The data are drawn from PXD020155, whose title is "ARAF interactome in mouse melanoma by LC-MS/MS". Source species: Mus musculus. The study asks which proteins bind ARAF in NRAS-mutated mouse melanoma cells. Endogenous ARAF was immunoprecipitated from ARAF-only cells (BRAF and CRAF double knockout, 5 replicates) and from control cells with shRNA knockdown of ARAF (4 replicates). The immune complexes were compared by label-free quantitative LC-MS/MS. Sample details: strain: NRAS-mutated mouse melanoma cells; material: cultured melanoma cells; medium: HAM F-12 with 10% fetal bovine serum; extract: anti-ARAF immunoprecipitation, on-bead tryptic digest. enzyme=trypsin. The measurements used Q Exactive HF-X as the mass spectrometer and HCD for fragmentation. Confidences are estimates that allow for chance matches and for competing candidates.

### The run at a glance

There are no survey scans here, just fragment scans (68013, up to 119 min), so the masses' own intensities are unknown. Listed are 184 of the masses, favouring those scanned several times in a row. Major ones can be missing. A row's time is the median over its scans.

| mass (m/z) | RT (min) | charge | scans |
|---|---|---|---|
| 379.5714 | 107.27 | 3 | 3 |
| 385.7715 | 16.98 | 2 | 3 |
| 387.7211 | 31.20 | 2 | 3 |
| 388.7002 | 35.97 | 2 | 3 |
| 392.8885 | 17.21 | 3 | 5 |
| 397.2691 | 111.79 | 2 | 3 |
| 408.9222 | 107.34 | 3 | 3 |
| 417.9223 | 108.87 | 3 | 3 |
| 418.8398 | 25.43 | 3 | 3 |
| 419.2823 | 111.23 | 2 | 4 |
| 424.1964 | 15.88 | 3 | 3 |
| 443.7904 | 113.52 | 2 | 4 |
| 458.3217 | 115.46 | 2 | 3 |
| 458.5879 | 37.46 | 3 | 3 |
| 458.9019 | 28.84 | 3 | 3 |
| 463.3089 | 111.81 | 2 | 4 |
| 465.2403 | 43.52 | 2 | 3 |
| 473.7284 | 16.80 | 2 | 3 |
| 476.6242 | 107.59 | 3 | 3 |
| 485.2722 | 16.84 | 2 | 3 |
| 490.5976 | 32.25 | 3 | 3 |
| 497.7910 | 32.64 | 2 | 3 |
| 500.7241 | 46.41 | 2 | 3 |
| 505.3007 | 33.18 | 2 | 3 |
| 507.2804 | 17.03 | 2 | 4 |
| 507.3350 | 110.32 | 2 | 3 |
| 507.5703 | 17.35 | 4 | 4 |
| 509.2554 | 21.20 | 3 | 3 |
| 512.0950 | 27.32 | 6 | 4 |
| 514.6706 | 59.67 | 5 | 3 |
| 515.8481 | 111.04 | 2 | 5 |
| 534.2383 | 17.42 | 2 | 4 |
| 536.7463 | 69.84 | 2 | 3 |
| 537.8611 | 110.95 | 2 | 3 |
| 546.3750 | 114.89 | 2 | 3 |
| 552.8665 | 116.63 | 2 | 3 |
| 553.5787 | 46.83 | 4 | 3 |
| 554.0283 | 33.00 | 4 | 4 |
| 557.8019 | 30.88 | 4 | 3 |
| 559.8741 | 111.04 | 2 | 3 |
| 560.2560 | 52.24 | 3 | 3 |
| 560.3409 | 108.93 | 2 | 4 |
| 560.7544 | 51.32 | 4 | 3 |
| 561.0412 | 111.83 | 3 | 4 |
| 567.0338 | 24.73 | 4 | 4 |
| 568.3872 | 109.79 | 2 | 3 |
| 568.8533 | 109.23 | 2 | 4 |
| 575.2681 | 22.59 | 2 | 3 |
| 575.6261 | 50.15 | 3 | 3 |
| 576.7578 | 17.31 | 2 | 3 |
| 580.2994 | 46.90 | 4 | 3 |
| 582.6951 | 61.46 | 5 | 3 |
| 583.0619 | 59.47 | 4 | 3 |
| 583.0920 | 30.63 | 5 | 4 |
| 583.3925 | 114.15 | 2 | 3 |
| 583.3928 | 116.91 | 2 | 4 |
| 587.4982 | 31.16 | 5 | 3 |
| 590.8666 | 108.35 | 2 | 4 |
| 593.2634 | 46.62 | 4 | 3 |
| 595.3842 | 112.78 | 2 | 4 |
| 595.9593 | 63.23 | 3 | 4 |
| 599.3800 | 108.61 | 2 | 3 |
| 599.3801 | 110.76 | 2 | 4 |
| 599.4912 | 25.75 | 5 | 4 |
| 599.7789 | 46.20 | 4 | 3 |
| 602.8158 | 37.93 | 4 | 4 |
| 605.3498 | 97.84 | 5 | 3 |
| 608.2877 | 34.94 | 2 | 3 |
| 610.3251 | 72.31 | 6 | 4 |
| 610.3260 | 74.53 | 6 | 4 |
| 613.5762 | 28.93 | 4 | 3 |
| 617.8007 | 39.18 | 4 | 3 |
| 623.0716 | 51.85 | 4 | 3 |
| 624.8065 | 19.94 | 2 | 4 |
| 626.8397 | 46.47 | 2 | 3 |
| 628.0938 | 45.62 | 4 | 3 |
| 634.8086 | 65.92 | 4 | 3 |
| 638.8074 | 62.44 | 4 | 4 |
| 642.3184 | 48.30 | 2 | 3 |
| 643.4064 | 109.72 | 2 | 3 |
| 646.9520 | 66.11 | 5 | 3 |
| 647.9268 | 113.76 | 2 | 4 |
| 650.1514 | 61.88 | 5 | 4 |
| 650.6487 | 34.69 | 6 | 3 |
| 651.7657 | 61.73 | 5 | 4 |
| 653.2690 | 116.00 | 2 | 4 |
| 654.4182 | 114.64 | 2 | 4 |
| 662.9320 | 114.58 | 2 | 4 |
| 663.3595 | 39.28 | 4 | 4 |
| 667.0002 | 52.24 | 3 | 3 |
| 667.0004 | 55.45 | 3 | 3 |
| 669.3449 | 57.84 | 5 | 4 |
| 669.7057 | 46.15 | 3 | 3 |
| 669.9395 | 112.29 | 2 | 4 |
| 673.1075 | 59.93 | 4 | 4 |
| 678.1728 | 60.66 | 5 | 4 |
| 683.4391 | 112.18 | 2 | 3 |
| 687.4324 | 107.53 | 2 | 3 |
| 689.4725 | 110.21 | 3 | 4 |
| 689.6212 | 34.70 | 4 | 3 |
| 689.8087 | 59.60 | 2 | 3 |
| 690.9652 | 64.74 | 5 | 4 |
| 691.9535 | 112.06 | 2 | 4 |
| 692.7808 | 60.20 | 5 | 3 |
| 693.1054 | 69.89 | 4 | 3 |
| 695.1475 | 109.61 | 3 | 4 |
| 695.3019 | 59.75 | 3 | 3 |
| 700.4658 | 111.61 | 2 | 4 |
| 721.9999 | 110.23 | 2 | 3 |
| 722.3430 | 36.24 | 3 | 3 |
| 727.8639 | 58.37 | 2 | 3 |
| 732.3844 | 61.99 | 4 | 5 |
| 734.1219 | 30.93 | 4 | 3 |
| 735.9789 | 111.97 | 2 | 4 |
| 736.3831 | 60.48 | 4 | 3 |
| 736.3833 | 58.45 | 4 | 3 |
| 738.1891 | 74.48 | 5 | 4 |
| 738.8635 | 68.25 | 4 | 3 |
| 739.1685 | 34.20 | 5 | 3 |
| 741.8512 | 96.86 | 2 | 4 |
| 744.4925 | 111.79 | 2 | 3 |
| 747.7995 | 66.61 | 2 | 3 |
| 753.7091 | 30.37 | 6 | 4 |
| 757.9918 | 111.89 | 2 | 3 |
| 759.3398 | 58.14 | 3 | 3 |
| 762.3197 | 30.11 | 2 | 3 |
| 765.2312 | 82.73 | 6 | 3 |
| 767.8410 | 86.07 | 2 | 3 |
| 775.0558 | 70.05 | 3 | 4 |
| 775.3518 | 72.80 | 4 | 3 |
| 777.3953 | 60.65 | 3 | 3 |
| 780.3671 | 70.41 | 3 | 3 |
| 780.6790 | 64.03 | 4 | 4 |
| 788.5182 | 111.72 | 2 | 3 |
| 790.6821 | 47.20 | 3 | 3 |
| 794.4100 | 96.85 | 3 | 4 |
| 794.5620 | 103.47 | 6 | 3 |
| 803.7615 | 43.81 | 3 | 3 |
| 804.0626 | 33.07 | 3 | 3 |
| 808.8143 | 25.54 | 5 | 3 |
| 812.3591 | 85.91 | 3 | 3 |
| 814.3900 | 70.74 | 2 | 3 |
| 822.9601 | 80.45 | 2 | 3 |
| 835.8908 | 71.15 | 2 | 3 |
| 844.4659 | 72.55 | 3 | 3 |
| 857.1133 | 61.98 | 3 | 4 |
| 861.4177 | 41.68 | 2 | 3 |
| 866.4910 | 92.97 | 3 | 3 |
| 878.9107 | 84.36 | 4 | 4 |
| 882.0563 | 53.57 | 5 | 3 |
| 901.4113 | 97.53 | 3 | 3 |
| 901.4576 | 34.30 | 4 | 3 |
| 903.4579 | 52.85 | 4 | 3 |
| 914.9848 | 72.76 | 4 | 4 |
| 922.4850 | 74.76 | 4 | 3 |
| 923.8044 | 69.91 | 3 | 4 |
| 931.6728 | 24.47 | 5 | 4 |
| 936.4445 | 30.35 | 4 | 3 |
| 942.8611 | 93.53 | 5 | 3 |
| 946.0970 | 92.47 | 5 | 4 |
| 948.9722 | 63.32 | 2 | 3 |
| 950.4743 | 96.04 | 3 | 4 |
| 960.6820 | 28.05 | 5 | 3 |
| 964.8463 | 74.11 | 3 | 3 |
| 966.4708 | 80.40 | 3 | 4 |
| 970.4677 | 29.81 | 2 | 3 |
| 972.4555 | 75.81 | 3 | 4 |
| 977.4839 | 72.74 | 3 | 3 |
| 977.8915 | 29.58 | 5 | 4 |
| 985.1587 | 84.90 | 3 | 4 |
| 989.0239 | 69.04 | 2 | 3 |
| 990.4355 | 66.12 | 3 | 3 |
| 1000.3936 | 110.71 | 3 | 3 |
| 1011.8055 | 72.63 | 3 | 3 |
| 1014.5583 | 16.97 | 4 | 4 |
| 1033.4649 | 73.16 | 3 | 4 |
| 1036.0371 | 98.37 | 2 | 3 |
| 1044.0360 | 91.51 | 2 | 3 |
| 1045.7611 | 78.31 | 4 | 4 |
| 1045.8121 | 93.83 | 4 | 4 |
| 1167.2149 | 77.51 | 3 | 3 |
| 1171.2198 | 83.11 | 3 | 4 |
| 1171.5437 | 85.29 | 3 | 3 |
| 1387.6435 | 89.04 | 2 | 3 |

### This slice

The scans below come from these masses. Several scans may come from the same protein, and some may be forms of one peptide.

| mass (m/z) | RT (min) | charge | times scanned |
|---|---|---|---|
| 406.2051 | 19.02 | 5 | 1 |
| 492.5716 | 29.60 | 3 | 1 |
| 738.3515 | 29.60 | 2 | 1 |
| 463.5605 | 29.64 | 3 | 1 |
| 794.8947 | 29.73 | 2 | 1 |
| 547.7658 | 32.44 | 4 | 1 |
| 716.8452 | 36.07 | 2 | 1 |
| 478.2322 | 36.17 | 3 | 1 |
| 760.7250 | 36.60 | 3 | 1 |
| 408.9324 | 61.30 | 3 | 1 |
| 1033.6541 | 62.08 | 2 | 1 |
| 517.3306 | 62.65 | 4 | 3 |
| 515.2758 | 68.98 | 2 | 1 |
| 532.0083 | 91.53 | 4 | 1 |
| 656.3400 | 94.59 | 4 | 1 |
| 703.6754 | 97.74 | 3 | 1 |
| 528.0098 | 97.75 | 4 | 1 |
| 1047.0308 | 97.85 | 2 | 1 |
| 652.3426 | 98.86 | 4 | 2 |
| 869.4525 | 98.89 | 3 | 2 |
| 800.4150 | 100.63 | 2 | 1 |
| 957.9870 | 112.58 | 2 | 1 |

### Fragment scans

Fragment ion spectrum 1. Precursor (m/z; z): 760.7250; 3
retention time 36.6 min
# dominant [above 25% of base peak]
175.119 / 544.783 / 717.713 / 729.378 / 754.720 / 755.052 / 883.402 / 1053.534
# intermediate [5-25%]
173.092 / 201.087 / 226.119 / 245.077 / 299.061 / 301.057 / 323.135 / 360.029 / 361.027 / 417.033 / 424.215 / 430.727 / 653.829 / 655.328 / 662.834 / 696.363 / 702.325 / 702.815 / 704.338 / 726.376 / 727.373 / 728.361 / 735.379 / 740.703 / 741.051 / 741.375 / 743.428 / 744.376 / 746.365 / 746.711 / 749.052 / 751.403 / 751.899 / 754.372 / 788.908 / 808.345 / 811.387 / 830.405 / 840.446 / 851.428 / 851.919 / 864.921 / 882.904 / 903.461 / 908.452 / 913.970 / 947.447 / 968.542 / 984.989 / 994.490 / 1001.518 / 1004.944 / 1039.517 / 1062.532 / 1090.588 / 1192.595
Ion assignments:
ion	m/z
y1 +R	175.12
y6	704.34
y7²⁺ +R	430.73
y9²⁺ +VE	544.78
y19³⁺	717.71
b11	1192.60
b14²⁺ +VER	788.91
b18²⁺	984.99
b19²⁺ +H	1053.53
y16-NH3²⁺	913.97
precursor-H2O³⁺	754.72
precursor-NH3³⁺	755.05
Top candidate: EGIHVRLSGQDVERGTFSHR
Match probability: 90%
Other candidates: none in contention

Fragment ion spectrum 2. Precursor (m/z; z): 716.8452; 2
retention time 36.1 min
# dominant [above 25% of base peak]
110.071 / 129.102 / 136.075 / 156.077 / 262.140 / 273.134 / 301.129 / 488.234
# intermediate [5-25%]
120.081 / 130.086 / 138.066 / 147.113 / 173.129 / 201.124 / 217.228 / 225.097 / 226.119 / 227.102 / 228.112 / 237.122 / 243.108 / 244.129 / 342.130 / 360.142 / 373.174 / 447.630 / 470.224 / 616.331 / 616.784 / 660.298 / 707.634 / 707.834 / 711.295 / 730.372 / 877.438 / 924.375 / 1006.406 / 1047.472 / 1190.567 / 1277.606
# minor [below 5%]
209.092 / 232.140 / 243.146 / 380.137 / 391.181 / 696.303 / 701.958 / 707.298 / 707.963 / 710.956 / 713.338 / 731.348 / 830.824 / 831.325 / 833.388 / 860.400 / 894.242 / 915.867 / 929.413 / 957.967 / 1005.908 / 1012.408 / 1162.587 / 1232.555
Ion assignments:
ion	m/z
y1 +H	156.08
y2 +S	243.11
y7	833.39
y9 +DV	1047.47
y11 +GQ	1232.56
y11²⁺	616.78
y12²⁺ +S	660.30
b2 +LS	201.12
b11	1190.57
b12 +S	1277.61
y1-H2O	138.07
y2-H2O	225.10
a2	173.13
a11	1162.59
precursor-H2O²⁺	707.83
H immonium	110.07
F immonium	120.08
Top candidate: LSGQDVERGTFSH
Match probability: 99%
Other candidates: none in contention

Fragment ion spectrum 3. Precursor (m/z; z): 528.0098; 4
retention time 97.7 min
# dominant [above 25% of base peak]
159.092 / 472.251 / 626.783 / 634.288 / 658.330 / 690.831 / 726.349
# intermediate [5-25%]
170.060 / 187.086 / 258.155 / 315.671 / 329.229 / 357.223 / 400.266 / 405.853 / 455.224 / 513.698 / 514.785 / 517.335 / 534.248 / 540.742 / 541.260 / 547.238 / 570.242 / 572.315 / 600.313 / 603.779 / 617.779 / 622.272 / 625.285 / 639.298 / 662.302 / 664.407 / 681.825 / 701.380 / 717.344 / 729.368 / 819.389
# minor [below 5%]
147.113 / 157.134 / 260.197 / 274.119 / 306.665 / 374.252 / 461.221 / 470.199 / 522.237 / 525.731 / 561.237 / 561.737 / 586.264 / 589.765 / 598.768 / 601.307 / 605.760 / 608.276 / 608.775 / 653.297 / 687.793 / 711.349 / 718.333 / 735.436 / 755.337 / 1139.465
Ion assignments:
ion	m/z
y1 +K	147.11
y2 +L	260.20
y5 +GSL	517.34
y6 +F	664.41
y7 +A	735.44
y10²⁺ +E[Cation:Ca]YM	598.77
y11²⁺ +A	634.29
y12²⁺ +L	690.83
y13²⁺ +A	726.35
y14²⁺ +W	819.39
b2 +RT	258.16
b3 +V	357.22
b4 +D	472.25
b5 +W	658.33
b6 +A	729.37
b9²⁺ +LAE[Cation:Ca]	540.74
b10²⁺ +Y	622.27
b11²⁺ +M	687.79
y10-H2O²⁺	589.77
y11-H2O²⁺	625.29
y12-H2O²⁺	681.83
y13-H2O²⁺	717.34
b4-NH3	455.22
b6-H2O	711.35
a3	329.23
W immonium	159.09
Top candidate: RTVDWALAEYMAFGSLLK, carrying a calcium ion in place of two protons (+37.947 Da) at an undetermined site
Match probability: 90%
Other candidates: none in contention

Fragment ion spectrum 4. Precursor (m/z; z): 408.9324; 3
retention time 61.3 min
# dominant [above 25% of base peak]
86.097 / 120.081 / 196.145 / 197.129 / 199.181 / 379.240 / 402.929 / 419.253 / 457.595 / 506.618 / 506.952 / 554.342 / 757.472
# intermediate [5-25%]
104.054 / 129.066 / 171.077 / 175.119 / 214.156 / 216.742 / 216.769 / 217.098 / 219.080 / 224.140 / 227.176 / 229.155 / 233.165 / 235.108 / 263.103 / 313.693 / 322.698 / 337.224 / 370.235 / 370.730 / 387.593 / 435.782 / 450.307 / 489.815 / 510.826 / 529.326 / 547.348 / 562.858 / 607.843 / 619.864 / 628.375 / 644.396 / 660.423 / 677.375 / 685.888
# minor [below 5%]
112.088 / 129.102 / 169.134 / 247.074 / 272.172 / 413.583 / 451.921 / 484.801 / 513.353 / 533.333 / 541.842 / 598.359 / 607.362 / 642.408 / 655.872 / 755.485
Ion assignments:
ion	m/z
y2 +PL	229.16
y4 +RK	513.35
y5 +F	660.42
y6 +P	757.47
y6²⁺	379.24
y7²⁺ +L	435.78
b9²⁺	547.35
y6-NH3²⁺	370.73
b2-H2O	224.14
b3-H2O	337.22
b4-H2O	450.31
b8-H2O²⁺	489.82
a2	214.16
precursor-H2O³⁺	402.93
internal IL-CO	199.18
internal IL	227.18
internal PFRK	529.33
L/I immonium	86.10
R-NH3 immonium	112.09
F immonium	120.08
Top candidate: QILLPFRKPL
Match probability: 99%
Other candidates: none in contention

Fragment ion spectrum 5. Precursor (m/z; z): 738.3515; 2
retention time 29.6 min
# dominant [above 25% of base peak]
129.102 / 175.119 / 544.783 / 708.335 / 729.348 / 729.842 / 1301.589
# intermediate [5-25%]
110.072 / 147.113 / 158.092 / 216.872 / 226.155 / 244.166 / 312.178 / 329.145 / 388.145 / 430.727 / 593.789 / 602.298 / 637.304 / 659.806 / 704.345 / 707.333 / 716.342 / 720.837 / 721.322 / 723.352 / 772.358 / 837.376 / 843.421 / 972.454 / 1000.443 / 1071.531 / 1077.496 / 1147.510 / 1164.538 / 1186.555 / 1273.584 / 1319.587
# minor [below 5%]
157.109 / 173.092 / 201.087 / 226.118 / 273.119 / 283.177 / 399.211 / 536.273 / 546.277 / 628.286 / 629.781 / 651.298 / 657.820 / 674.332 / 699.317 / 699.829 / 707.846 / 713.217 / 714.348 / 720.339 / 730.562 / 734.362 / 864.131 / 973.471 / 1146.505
Relative to scan 1, this peptide measures about 804.46 Da lighter. Shared peaks include scan 1's y1, y6, y7²⁺ and y9²⁺. Moved by the same mass, divided by the ion's charge: that scan's b19²⁺ to 651.30 (b12²⁺ here).
Ion assignments:
ion	m/z
y1 +R	175.12
y2 +H	312.18
y3 +S	399.21
y4 +F	546.28
y6 +GT	704.35
y7²⁺ +R	430.73
y9²⁺ +VE	544.78
y10²⁺ +D	602.30
b3 +SGQ	273.12
b4 +D	388.15
b7 +VER	772.36
b10 +GTF	1077.50
b11 +S	1164.54
b12 +H	1301.59
b12²⁺	651.30
y1-H2O	157.11
y1-NH3	158.09
y7-NH3	843.42
y8-NH3	972.45
y9-NH3	1071.53
y9-NH3²⁺	536.27
y10-NH3	1186.56
y10-NH3²⁺	593.79
y11-NH3²⁺	657.82
b11-H2O	1146.51
b11-NH3	1147.51
a12	1273.58
precursor-H2O²⁺	729.35
precursor-NH3²⁺	729.84
H immonium	110.07
Top candidate: SGQDVERGTFSHR
Match probability: 99%
Other candidates: none in contention

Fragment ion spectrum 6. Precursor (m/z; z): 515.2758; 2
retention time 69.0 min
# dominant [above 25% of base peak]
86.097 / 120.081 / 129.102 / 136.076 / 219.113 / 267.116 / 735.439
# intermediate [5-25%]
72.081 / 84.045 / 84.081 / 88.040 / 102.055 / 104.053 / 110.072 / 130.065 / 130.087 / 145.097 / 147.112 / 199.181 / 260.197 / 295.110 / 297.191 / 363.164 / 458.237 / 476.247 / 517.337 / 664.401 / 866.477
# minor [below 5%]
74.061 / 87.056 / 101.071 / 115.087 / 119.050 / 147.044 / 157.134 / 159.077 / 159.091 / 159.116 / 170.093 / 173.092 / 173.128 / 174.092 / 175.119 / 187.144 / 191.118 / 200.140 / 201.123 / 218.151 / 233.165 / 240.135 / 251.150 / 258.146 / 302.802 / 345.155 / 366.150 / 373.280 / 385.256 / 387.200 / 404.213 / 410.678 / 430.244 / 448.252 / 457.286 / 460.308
Compared with scan 3, this peptide measures about 1079.47 Da lighter. Shared peaks include that scan's y1, y2, y5, y6 and y7.
Ion assignments:
ion	m/z
y1 +K	147.11
y2 +L	260.20
y3 +L	373.28
y4 +S	460.31
y5 +G	517.34
y6 +F	664.40
y7 +A	735.44
y8 +M	866.48
b2 +YM	295.11
b3 +A	366.15
y1-H2O	129.10
y1-NH3	130.09
a2	267.12
internal SL-CO	173.13
internal AF-CO	191.12
internal SL	201.12
internal AF	219.11
internal GSL-H2O	240.14
internal GSL	258.15
internal AFGS	363.16
K-NH3 immonium	84.08
L/I immonium	86.10
M immonium	104.05
F immonium	120.08
Y immonium	136.08
Top candidate: YMAFGSLLK
Match probability: 99%
Other candidates: none in contention

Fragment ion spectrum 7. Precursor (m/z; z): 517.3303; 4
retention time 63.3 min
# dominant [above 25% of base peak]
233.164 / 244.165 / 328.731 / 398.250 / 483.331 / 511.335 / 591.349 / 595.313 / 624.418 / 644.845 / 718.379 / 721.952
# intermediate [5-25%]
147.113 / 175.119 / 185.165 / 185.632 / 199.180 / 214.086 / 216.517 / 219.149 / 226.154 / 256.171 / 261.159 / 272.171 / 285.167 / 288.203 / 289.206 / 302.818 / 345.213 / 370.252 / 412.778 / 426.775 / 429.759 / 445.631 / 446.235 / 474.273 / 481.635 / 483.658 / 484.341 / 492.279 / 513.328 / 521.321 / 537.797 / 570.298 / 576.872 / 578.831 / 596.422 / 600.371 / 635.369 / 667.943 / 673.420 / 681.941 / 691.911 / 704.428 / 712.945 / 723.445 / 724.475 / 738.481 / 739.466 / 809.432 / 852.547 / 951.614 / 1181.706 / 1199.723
Ion assignments:
ion	m/z
y1 +K	147.11
y2 +P	244.17
y3 +T	345.21
y4 +F	492.28
y5 +V	591.35
y6 +I	704.43
y11²⁺	673.42
y12²⁺ +P	721.95
y12³⁺	481.64
b2 +RQ	285.17
b3 +I	398.25
b4 +L	511.34
b4²⁺	256.17
b5 +L	624.42
b9²⁺	576.87
b11²⁺ +PL	681.94
b12²⁺ +I	738.48
y2-H2O	226.15
y4-H2O	474.27
y12-H2O²⁺	712.95
b14-H2O²⁺	852.55
a3	370.25
a5	596.42
Top candidate: RQILLPFRKPLIVFTPK
Match probability: 99%
Other candidates: none in contention

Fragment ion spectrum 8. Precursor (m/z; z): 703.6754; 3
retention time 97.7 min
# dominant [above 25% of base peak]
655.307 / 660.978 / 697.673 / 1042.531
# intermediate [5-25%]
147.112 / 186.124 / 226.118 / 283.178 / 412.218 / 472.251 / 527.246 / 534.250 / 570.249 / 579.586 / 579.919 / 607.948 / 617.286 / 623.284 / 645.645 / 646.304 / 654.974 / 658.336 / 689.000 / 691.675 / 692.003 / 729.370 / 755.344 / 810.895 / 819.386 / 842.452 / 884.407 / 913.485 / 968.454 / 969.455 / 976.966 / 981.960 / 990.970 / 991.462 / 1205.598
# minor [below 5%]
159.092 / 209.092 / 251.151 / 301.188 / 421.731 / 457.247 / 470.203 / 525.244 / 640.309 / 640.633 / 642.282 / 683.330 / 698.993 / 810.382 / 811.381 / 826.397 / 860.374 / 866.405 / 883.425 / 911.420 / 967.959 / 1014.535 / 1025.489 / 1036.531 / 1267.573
The same neutral mass and time as scan 3, whose b4, b5, b6 and y14²⁺ recur. So it is probably the same peptide, though this scan can't settle it alone.
Ion assignments: none
Top candidate: not identified

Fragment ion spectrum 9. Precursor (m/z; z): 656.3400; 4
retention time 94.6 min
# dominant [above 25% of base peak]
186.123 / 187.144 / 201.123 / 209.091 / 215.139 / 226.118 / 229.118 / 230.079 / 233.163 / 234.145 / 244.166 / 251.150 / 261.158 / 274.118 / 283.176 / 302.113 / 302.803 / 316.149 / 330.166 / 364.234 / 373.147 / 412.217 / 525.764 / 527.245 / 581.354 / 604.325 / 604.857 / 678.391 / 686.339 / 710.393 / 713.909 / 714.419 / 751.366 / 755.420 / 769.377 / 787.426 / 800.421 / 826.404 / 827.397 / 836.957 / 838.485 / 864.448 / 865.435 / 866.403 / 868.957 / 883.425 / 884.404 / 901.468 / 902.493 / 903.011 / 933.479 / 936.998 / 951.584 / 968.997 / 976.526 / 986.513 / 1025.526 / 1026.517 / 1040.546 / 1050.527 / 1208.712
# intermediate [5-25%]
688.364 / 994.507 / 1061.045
Ion assignments:
ion	m/z
y5	581.35
y6 +E	710.39
y7 +K	838.49
y11	1208.71
y11²⁺	604.86
y12²⁺ +F	678.39
y13²⁺ +A	713.91
y14²⁺ +M[Oxidation]	787.43
y15²⁺ +Y	868.96
y16²⁺ +E	933.48
y17²⁺ +A	969.00
b2 +TV	201.12
b3 +D	316.15
y15-CH4SO²⁺	836.96
y17-CH4SO²⁺	937.00
internal DWA	373.15
Top candidate: TVDWALAEYM[Oxidation]AFGSLLKEGIHVR
Match probability: 99%
Other candidates: none in contention

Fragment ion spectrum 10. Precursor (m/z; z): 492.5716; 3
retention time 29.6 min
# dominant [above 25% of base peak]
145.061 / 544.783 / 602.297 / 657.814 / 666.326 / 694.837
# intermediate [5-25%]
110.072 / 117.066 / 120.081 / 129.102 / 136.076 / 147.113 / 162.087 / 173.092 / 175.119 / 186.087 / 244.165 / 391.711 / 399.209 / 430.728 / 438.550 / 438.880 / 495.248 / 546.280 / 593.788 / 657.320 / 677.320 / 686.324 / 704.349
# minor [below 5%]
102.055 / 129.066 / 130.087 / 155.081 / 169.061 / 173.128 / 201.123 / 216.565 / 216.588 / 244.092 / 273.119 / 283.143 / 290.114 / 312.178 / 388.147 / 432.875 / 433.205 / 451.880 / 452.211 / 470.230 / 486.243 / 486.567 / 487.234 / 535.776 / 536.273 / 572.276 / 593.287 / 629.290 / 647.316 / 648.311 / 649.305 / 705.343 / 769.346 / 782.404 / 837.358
The same neutral mass as scan 5, in a different charge state and at about the same time. Recurring here: that scan's y1, y2, y3, y4, y6, y7²⁺, y9²⁺ and y10²⁺.
Ion assignments:
ion	m/z
y1 +R	175.12
y2 +H	312.18
y3 +S	399.21
y4 +F	546.28
y6 +GT	704.35
y7²⁺ +R	430.73
y8²⁺ +E	495.25
y9²⁺ +V	544.78
y10²⁺ +D	602.30
y11²⁺ +Q	666.33
y12²⁺ +G	694.84
b2 +SG	145.06
b3 +Q	273.12
b4 +D	388.15
y8-H2O²⁺	486.24
y9-H2O²⁺	535.78
y9-NH3²⁺	536.27
y10-H2O²⁺	593.29
y10-NH3²⁺	593.79
y11-H2O²⁺	657.32
y11-NH3²⁺	657.81
a2	117.07
precursor-H2O³⁺	486.57
internal GQ	186.09
internal QD	244.09
E immonium	102.06
H immonium	110.07
F immonium	120.08
Top candidate: SGQDVERGTFSHR
Match probability: 99%
Other candidates: none in contention

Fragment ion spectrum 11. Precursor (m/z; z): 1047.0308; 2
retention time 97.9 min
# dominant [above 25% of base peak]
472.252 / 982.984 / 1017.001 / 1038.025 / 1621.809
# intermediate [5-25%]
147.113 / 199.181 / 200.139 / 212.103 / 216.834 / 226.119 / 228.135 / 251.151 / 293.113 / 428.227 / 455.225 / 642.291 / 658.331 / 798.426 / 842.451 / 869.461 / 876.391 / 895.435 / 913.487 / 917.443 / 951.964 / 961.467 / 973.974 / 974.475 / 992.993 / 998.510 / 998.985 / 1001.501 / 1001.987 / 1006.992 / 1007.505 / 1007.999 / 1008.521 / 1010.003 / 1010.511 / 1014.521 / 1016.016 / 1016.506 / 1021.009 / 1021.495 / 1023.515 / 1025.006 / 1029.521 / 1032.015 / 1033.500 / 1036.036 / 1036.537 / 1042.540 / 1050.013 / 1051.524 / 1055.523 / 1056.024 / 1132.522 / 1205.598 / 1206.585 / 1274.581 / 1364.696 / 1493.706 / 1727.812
Ion assignments: none
Top candidate: unidentified

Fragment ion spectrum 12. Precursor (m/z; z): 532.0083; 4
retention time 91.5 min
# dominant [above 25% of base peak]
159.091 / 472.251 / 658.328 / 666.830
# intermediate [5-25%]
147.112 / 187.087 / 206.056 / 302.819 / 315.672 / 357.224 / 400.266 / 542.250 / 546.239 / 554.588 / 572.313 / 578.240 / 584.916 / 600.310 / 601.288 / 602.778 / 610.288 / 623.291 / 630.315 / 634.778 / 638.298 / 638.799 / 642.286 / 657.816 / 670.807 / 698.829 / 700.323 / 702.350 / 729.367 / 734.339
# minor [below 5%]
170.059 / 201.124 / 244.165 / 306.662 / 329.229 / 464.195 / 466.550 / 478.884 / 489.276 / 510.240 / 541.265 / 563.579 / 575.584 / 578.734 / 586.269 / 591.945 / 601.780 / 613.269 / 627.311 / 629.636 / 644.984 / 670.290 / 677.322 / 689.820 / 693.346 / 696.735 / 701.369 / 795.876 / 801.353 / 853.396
Ion assignments: none
Top candidate: unassigned

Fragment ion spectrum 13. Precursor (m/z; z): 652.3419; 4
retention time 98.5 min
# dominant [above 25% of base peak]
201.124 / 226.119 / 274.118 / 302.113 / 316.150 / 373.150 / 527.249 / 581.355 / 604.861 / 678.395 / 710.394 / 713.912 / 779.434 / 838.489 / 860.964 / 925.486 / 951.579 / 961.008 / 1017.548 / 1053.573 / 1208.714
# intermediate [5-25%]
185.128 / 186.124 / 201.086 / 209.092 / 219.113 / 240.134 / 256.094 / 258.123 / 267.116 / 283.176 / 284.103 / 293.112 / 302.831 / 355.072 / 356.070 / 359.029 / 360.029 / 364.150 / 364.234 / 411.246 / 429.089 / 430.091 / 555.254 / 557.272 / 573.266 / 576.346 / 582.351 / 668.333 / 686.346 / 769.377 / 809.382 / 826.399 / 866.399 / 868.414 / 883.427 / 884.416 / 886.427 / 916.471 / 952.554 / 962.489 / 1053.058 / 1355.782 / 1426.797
Against scan 9, the neutral mass is about 15.99 Da lighter. Recurring here: scan 9's b3, y5, y6, y7, y11, y11²⁺, y12²⁺ and y13²⁺. Shifted by that mass, divided by the ion's charge: that scan's y14²⁺ to 779.43, y15²⁺ to 860.96, y16²⁺ to 925.49, y17²⁺ to 961.01.
Ion assignments:
ion	m/z
y3 +HVR	411.25
y5 +GI	581.36
y6 +E	710.39
y7 +K	838.49
y8 +L	951.58
y10²⁺ +SL	576.35
y11 +G	1208.71
y11²⁺	604.86
y12 +F	1355.78
y12²⁺	678.40
y13 +A	1426.80
y13²⁺	713.91
y14²⁺ +M	779.43
y15²⁺ +Y	860.96
y16²⁺ +E	925.49
y17²⁺ +A	961.01
y18²⁺ +L	1017.55
y19²⁺ +A	1053.06
b2 +TV	201.12
b3 +D	316.15
b5 +WA	573.27
b6 +L	686.35
b8 +AE	886.43
y16-H2O²⁺	916.47
b5-H2O	555.25
b6-H2O	668.33
b8-H2O	868.41
internal AL	185.13
internal AE	201.09
internal AF	219.11
internal WA	258.12
internal DW-CO	274.12
internal EY	293.11
internal DW	302.11
internal AEY	364.15
internal DWA	373.15
Top candidate: TVDWALAEYMAFGSLLKEGIHVR
Match probability: 99%
Other candidates: none in contention

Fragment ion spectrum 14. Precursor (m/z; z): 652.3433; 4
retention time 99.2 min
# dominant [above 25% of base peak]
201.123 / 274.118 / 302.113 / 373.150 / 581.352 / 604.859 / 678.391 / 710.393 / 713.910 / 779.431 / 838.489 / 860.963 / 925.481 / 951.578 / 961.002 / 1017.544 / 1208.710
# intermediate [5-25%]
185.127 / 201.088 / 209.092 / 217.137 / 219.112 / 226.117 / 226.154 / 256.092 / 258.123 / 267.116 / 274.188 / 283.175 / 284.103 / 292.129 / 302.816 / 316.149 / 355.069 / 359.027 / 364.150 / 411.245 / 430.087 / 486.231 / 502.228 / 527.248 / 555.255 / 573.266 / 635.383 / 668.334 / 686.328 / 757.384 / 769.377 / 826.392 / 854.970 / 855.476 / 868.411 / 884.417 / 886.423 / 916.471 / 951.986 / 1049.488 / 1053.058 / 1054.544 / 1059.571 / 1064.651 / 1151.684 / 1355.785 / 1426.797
The same precursor as scan 13. Recurring here: that scan's y13, y13²⁺, y14²⁺, y15²⁺, y16²⁺, y17²⁺, y18²⁺ and y19²⁺.
Ion assignments:
ion	m/z
y2 +VR	274.19
y3 +H	411.25
y5 +GI	581.35
y6 +E	710.39
y7 +K	838.49
y8 +L	951.58
y9 +L	1064.65
y10 +S	1151.68
y11 +G	1208.71
y11²⁺	604.86
y12 +F	1355.79
y12²⁺	678.39
y13 +A	1426.80
y13²⁺	713.91
y14²⁺ +M	779.43
y15²⁺ +Y	860.96
y16²⁺ +E	925.48
y17²⁺ +A	961.00
y18²⁺ +L	1017.54
y19²⁺ +A	1053.06
b2 +TV	201.12
b3 +D	316.15
b4 +W	502.23
b5 +A	573.27
b7 +LA	757.38
b8 +E	886.42
b9 +Y	1049.49
y16-H2O²⁺	916.47
y17-H2O²⁺	951.99
b5-H2O	555.26
b6-H2O	668.33
b8-H2O	868.41
internal AL	185.13
internal AE	201.09
internal AF	219.11
internal WA	258.12
internal DW-CO	274.12
internal FGS	292.13
internal DW	302.11
internal AEY	364.15
internal DWA	373.15
internal DWAL	486.23
Top candidate: TVDWALAEYMAFGSLLKEGIHVR
Match probability: 99%
Other candidates: none in contention

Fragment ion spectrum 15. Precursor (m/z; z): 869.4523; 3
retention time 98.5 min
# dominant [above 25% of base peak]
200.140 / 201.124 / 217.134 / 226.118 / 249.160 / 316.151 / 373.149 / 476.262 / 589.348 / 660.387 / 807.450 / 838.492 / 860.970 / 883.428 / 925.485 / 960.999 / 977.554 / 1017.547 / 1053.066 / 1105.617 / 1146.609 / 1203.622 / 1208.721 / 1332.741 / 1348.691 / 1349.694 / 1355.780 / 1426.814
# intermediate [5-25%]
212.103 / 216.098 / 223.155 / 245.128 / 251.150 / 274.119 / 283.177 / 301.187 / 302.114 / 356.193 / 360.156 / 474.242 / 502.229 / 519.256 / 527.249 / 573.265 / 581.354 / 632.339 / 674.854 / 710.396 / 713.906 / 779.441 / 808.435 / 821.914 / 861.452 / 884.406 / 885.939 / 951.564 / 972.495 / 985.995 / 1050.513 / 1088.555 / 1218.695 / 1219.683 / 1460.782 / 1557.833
The same neutral mass as scan 13, in a different charge state and at about the same time. Shared peaks include that scan's y13, y13²⁺, y14²⁺, y15²⁺, y16²⁺, y17²⁺, y18²⁺ and y19²⁺.
Ion assignments:
ion	m/z
y5	581.35
y6 +E	710.40
y7 +K	838.49
y8 +L	951.56
y11 +GSL	1208.72
y12 +F	1355.78
y13 +A	1426.81
y13²⁺	713.91
y14 +M	1557.83
y14²⁺	779.44
y15²⁺ +Y	860.97
y16²⁺ +E	925.49
y17²⁺ +A	961.00
y18²⁺ +L	1017.55
y19²⁺ +A	1053.07
y21²⁺ +DW	1203.62
b2 +TV	201.12
b3 +D	316.15
b4 +W	502.23
b5 +A	573.27
internal DWA	373.15
Top candidate: TVDWALAEYMAFGSLLKEGIHVR
Match probability: 99%
Other candidates: none in contention

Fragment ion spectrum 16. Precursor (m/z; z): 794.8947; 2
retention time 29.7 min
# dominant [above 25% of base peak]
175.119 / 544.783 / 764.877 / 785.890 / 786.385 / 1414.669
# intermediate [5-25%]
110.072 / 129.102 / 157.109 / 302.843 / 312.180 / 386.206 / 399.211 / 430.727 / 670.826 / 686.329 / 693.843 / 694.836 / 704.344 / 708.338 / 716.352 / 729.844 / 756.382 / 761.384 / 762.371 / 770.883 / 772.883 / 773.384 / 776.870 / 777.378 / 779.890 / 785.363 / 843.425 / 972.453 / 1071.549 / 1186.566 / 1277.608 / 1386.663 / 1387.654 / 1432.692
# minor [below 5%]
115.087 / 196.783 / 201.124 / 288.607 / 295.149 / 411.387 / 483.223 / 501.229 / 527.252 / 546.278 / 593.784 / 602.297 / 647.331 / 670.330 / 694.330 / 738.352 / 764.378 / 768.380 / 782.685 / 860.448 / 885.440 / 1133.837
Relative to scan 10, this peptide measures about 113.08 Da heavier. Recurring here: that scan's y2, y3, y4, y6, y7²⁺, y9²⁺, y10²⁺ and y12²⁺. Moved by the same mass: that scan's b3 to 386.21 (b4 here), b4 to 501.23 (b5 here).
Ion assignments:
ion	m/z
y1 +R	175.12
y2 +H	312.18
y3 +S	399.21
y4 +F	546.28
y5 +T	647.33
y6 +G	704.34
y7 +R	860.45
y7²⁺	430.73
y9²⁺ +VE	544.78
y10²⁺ +D	602.30
y12²⁺ +GQ	694.84
y13²⁺ +S	738.35
b2 +LS	201.12
b4 +GQ	386.21
b5 +D	501.23
b8 +VER	885.44
b12	1277.61
b13 +H	1414.67
y1-H2O	157.11
y2-NH3	295.15
y6-H2O	686.33
y7-NH3	843.43
y8-NH3	972.45
y10-NH3	1186.57
y10-NH3²⁺	593.78
y13-NH3²⁺	729.84
b5-H2O	483.22
precursor-H2O²⁺	785.89
precursor-NH3²⁺	786.39
H immonium	110.07
Top candidate: LSGQDVERGTFSHR
Match probability: 99%
Other candidates: none in contention

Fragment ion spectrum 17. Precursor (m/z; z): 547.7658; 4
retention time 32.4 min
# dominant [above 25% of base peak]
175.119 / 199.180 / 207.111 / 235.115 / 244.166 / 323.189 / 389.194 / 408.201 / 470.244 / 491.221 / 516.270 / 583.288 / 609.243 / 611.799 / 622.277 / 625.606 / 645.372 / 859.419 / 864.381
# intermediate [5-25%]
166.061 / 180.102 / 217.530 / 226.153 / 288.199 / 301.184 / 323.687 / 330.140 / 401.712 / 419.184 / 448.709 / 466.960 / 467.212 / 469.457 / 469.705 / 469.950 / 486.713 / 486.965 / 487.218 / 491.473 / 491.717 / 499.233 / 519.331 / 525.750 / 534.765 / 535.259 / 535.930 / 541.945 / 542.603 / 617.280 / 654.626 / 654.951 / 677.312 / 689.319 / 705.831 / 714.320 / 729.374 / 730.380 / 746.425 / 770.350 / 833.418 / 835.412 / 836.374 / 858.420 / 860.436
Ion assignments:
ion	m/z
y1 +R	175.12
y7²⁺	401.71
y8²⁺ +H	470.24
y9²⁺ +E	534.77
y10²⁺ +P	583.29
y10³⁺	389.19
y11²⁺ +G	611.80
y11³⁺	408.20
y13²⁺ +GM	705.83
y14²⁺ +E	770.35
y16²⁺ +GM	864.38
y17³⁺ +H	622.28
y17⁴⁺	466.96
y18³⁺ +P	654.63
y18⁴⁺	491.22
b8	835.41
a2	199.18
internal PHGMEG	609.24
y17⁴⁺ iso1	467.21
y18⁴⁺ iso1	491.47
Top candidate: LLPHGMEGMGPEHSSARPER
Match probability: 99%
Other candidates: none in contention

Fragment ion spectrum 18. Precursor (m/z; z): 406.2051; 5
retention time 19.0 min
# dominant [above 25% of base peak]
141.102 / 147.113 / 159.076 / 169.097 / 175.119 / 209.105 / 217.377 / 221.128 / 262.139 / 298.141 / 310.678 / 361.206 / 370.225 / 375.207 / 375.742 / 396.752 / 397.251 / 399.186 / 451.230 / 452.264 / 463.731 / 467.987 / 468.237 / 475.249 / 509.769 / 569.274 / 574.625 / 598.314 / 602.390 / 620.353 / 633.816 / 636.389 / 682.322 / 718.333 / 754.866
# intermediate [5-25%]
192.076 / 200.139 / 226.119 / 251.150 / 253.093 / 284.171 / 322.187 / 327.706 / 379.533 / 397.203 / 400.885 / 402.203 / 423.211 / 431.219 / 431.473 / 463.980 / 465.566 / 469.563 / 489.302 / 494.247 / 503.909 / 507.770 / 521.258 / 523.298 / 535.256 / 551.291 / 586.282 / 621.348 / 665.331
Ion assignments:
ion	m/z
y1 +K	147.11
y2 +D	262.14
y3 +V	361.21
y4 +N	475.25
y6 +DQ	718.33
y10³⁺	402.20
y14³⁺	574.63
b2 +GT	159.08
y5-NH3	586.28
b9-H2O²⁺	521.26
Top candidate: GTFSHRHHVLHDQNVDK
Match probability: 99%
Other candidates: none in contention
Likely co-fragmented peptide: AKPAETPAPAHK, charge 3, m/z 406.56; its peaks: b2 200.14, y2 284.17, y4 452.26, y5 523.30, b6 598.31, y6 620.35

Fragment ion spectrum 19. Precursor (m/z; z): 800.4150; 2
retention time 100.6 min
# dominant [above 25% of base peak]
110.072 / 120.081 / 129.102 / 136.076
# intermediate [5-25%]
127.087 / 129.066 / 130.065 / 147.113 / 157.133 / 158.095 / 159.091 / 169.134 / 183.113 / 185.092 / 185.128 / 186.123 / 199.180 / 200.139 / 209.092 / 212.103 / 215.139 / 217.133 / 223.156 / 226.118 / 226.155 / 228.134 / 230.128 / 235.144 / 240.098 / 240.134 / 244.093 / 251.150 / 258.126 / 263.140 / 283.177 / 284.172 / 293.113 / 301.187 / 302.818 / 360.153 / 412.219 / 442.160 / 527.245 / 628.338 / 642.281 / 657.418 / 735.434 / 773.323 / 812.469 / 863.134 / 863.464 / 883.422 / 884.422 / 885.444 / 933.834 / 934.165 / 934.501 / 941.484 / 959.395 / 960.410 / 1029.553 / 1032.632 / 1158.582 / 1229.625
Ion assignments:
ion	m/z
y1 +K	147.11
y7	735.43
y9 +YM	1029.55
y10 +E	1158.58
y11 +A	1229.63
b2 +WA	258.13
y1-H2O	129.10
a2	230.13
F immonium	120.08
Y immonium	136.08
W immonium	159.09
Top candidate: WALAEYMAFGSLLK
Match probability: 75%
Other candidates: none in contention

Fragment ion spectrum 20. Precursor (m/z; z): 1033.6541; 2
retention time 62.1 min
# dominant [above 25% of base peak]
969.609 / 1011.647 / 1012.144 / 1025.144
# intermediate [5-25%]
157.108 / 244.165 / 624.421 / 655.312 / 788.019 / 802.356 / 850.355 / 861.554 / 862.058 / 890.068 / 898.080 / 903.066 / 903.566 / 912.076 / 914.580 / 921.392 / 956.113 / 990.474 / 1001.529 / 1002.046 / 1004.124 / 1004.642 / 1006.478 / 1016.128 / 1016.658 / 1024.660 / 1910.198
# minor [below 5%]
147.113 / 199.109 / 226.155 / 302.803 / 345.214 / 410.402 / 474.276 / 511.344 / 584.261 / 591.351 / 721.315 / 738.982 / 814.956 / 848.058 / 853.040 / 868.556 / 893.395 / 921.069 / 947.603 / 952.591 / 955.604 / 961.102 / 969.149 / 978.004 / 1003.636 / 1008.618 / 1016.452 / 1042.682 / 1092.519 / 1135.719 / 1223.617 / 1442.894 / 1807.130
Same neutral mass as scan 7, in a different charge state. Recurring here: that scan's b4, b5, y1, y2, y3 and y5.
Ion assignments:
ion	m/z
y1 +K	147.11
y2 +P	244.17
y3 +T	345.21
y5 +VF	591.35
y8 +PLI	914.58
y9 +K	1042.68
y12 +PFR	1442.89
y16	1910.20
y16²⁺	955.60
b4	511.34
b5 +L	624.42
b7 +PF	868.56
b13²⁺	788.02
b14²⁺ +F	861.55
b15²⁺ +T	912.08
y2-H2O	226.16
y4-H2O	474.28
b9-NH3	1135.72
b14-NH3²⁺	853.04
b15-H2O²⁺	903.07
b15-NH3²⁺	903.57
precursor-NH3²⁺	1025.14
b14²⁺ iso1	862.06
Top candidate: RQILLPFRKPLIVFTPK
Match probability: 99%
Other candidates: none in contention

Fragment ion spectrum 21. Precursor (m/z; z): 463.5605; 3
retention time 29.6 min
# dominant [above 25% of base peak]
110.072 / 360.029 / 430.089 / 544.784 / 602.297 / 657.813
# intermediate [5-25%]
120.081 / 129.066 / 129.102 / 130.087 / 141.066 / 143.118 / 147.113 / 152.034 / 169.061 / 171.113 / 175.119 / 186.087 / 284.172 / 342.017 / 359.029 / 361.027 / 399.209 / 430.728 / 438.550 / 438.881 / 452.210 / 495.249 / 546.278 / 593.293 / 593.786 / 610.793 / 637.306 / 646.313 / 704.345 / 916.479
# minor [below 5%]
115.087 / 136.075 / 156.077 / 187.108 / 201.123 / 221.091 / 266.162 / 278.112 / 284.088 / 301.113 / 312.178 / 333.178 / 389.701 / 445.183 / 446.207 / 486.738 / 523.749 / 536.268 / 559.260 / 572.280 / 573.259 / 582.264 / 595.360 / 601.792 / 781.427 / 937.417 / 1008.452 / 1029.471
Compared with scan 5, this peptide measures about 87.03 Da lighter. The peaks in common include that scan's y1, y2, y3, y4, y6, y7²⁺, y9²⁺ and y10²⁺. Moved by the same mass: scan 5's b3 to 186.09 (b2 here), b4 to 301.11 (b3 here).
Ion assignments:
ion	m/z
y1 +R	175.12
y2 +H	312.18
y3 +S	399.21
y4 +F	546.28
y6 +GT	704.35
y7²⁺ +R	430.73
y8²⁺ +E	495.25
y9²⁺ +V	544.78
y10²⁺ +D	602.30
b2 +GQ	186.09
b3 +D	301.11
y9-NH3²⁺	536.27
y10-H2O²⁺	593.29
y10-NH3²⁺	593.79
y11-NH3²⁺	657.81
b2-NH3	169.06
b3-NH3	284.09
H immonium	110.07
F immonium	120.08
Top candidate: GQDVERGTFSHR
Match probability: 99%
Other candidates: none in contention

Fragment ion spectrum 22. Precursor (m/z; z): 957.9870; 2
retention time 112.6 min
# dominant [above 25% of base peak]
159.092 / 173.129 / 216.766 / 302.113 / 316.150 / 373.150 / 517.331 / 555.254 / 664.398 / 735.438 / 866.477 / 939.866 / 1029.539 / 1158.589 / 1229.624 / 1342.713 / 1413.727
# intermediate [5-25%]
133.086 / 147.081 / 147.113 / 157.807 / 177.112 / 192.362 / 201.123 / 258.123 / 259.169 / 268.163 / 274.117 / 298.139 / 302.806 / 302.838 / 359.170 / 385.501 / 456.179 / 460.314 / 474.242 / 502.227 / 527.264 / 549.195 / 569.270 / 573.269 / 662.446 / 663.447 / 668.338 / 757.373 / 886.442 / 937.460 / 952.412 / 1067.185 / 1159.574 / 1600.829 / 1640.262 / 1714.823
Compared with scan 15, the neutral mass is about 691.38 Da lighter. Recurring here: scan 15's b2, b3, b4 and b5. Moved by the same mass: scan 15's y7 to 147.11 (y1 here), y12 to 664.40 (y6 here), y13 to 735.44 (y7 here), y14 to 866.48 (y8 here).
Ion assignments:
ion	m/z
y1 +K	147.11
y4 +SLL	460.31
y5 +G	517.33
y6 +F	664.40
y7 +A	735.44
y8 +M	866.48
y9 +Y	1029.54
y10 +E	1158.59
y11 +A	1229.62
y12 +L	1342.71
y13 +A	1413.73
y15 +DW	1714.82
b2 +TV	201.12
b3 +D	316.15
b4 +W	502.23
b5 +A	573.27
b7 +LA	757.37
b8 +E	886.44
b3-H2O	298.14
b5-H2O	555.25
b6-H2O	668.34
a2	173.13
internal WA	258.12
internal DW-CO	274.12
internal DW	302.11
internal DWA	373.15
W immonium	159.09
Top candidate: TVDWALAEYMAFGSLLK
Match probability: 99%
Other candidates: none in contention

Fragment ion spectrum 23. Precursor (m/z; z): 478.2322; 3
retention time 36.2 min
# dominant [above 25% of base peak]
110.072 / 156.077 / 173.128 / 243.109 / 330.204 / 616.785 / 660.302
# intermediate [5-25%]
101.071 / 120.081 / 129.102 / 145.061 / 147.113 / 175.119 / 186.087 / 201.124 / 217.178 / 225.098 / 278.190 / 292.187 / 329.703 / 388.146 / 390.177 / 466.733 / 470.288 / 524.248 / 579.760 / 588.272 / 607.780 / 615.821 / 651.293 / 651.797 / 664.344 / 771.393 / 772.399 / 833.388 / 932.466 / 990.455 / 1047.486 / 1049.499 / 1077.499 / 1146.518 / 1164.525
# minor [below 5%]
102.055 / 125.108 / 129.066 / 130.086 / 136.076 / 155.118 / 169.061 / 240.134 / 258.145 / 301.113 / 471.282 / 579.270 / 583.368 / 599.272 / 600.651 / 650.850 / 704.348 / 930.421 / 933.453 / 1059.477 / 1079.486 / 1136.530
The same neutral mass as scan 2, at another charge and at about the same time. Recurring here: scan 2's b2, y1, y2, y7, y9, y11²⁺ and y12²⁺.
Ion assignments:
ion	m/z
y1 +H	156.08
y2 +S	243.11
y3 +F	390.18
y6 +RGT	704.35
y7 +E	833.39
y8 +V	932.47
y8²⁺	466.73
y9 +D	1047.49
y9²⁺	524.25
y10²⁺ +Q	588.27
y11²⁺ +G	616.79
y12²⁺ +S	660.30
b2 +LS	201.12
b3 +G	258.15
y2-H2O	225.10
y10-H2O²⁺	579.27
y10-NH3²⁺	579.76
y11-H2O²⁺	607.78
y12-H2O²⁺	651.29
b3-H2O	240.13
a2	173.13
internal SG	145.06
internal GQ	186.09
internal GQD	301.11
internal SGQD	388.15
Q immonium	101.07
E immonium	102.06
H immonium	110.07
F immonium	120.08
y12-H2O²⁺ iso1	651.80
Top candidate: LSGQDVERGTFSH
Match probability: 99%
Other candidates: none in contention

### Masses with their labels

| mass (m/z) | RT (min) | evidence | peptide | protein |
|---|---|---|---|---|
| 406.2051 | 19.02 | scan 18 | GTFSHRHHVLHDQNVDK | Ogdh |
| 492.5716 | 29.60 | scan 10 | SGQDVERGTFSHR | Ogdh |
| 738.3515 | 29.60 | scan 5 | SGQDVERGTFSHR | Ogdh |
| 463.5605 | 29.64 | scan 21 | GQDVERGTFSHR | Ogdh |
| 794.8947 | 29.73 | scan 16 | LSGQDVERGTFSHR | Ogdh |
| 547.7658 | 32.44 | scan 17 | LLPHGMEGMGPEHSSARPER | Ogdh |
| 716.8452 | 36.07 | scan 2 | LSGQDVERGTFSH | Ogdh |
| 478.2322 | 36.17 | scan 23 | LSGQDVERGTFSH | Ogdh |
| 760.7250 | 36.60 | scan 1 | EGIHVRLSGQDVERGTFSHR | Ogdh |
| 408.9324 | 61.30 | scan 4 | QILLPFRKPL | Ogdh |
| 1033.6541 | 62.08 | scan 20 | RQILLPFRKPLIVFTPK | Ogdh |
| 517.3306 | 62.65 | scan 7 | RQILLPFRKPLIVFTPK | Ogdh |
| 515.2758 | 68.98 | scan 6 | YMAFGSLLK | Ogdh |
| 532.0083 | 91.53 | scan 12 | unknown | - |
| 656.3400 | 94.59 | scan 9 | TVDWALAEYM[Oxidation]AFGSLLKEGIHVR | Ogdh |
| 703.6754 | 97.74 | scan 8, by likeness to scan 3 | RTVDWALAEYMAFGSLLK, carrying a calcium ion in place of two protons (+37.947 Da) at an undetermined site | Ogdh |
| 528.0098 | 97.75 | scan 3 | RTVDWALAEYMAFGSLLK and a calcium ion in place of two protons (+37.947 Da), position not fixed by the fragments | Ogdh |
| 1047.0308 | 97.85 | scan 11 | unknown | - |
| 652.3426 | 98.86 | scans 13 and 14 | TVDWALAEYMAFGSLLKEGIHVR | Ogdh |
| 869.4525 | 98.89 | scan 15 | TVDWALAEYMAFGSLLKEGIHVR | Ogdh |
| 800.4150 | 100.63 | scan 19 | WALAEYMAFGSLLK (uncertain) | Ogdh, if the peptide is right |
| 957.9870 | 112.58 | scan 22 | TVDWALAEYMAFGSLLK | Ogdh |

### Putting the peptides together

- Scans 1, 2, 3, 4, 5, 6, 7, 9, 10, 13, 14, 15, 16, 17, 18, 20, 21, 22 and 23: 13 peptides of 2-oxoglutarate dehydrogenase complex component E1 (Ogdh, Q60597). These scans cover residues 649-697, 778-797 and 844-860 of its 1023 residues. Scan 19 may belong here too.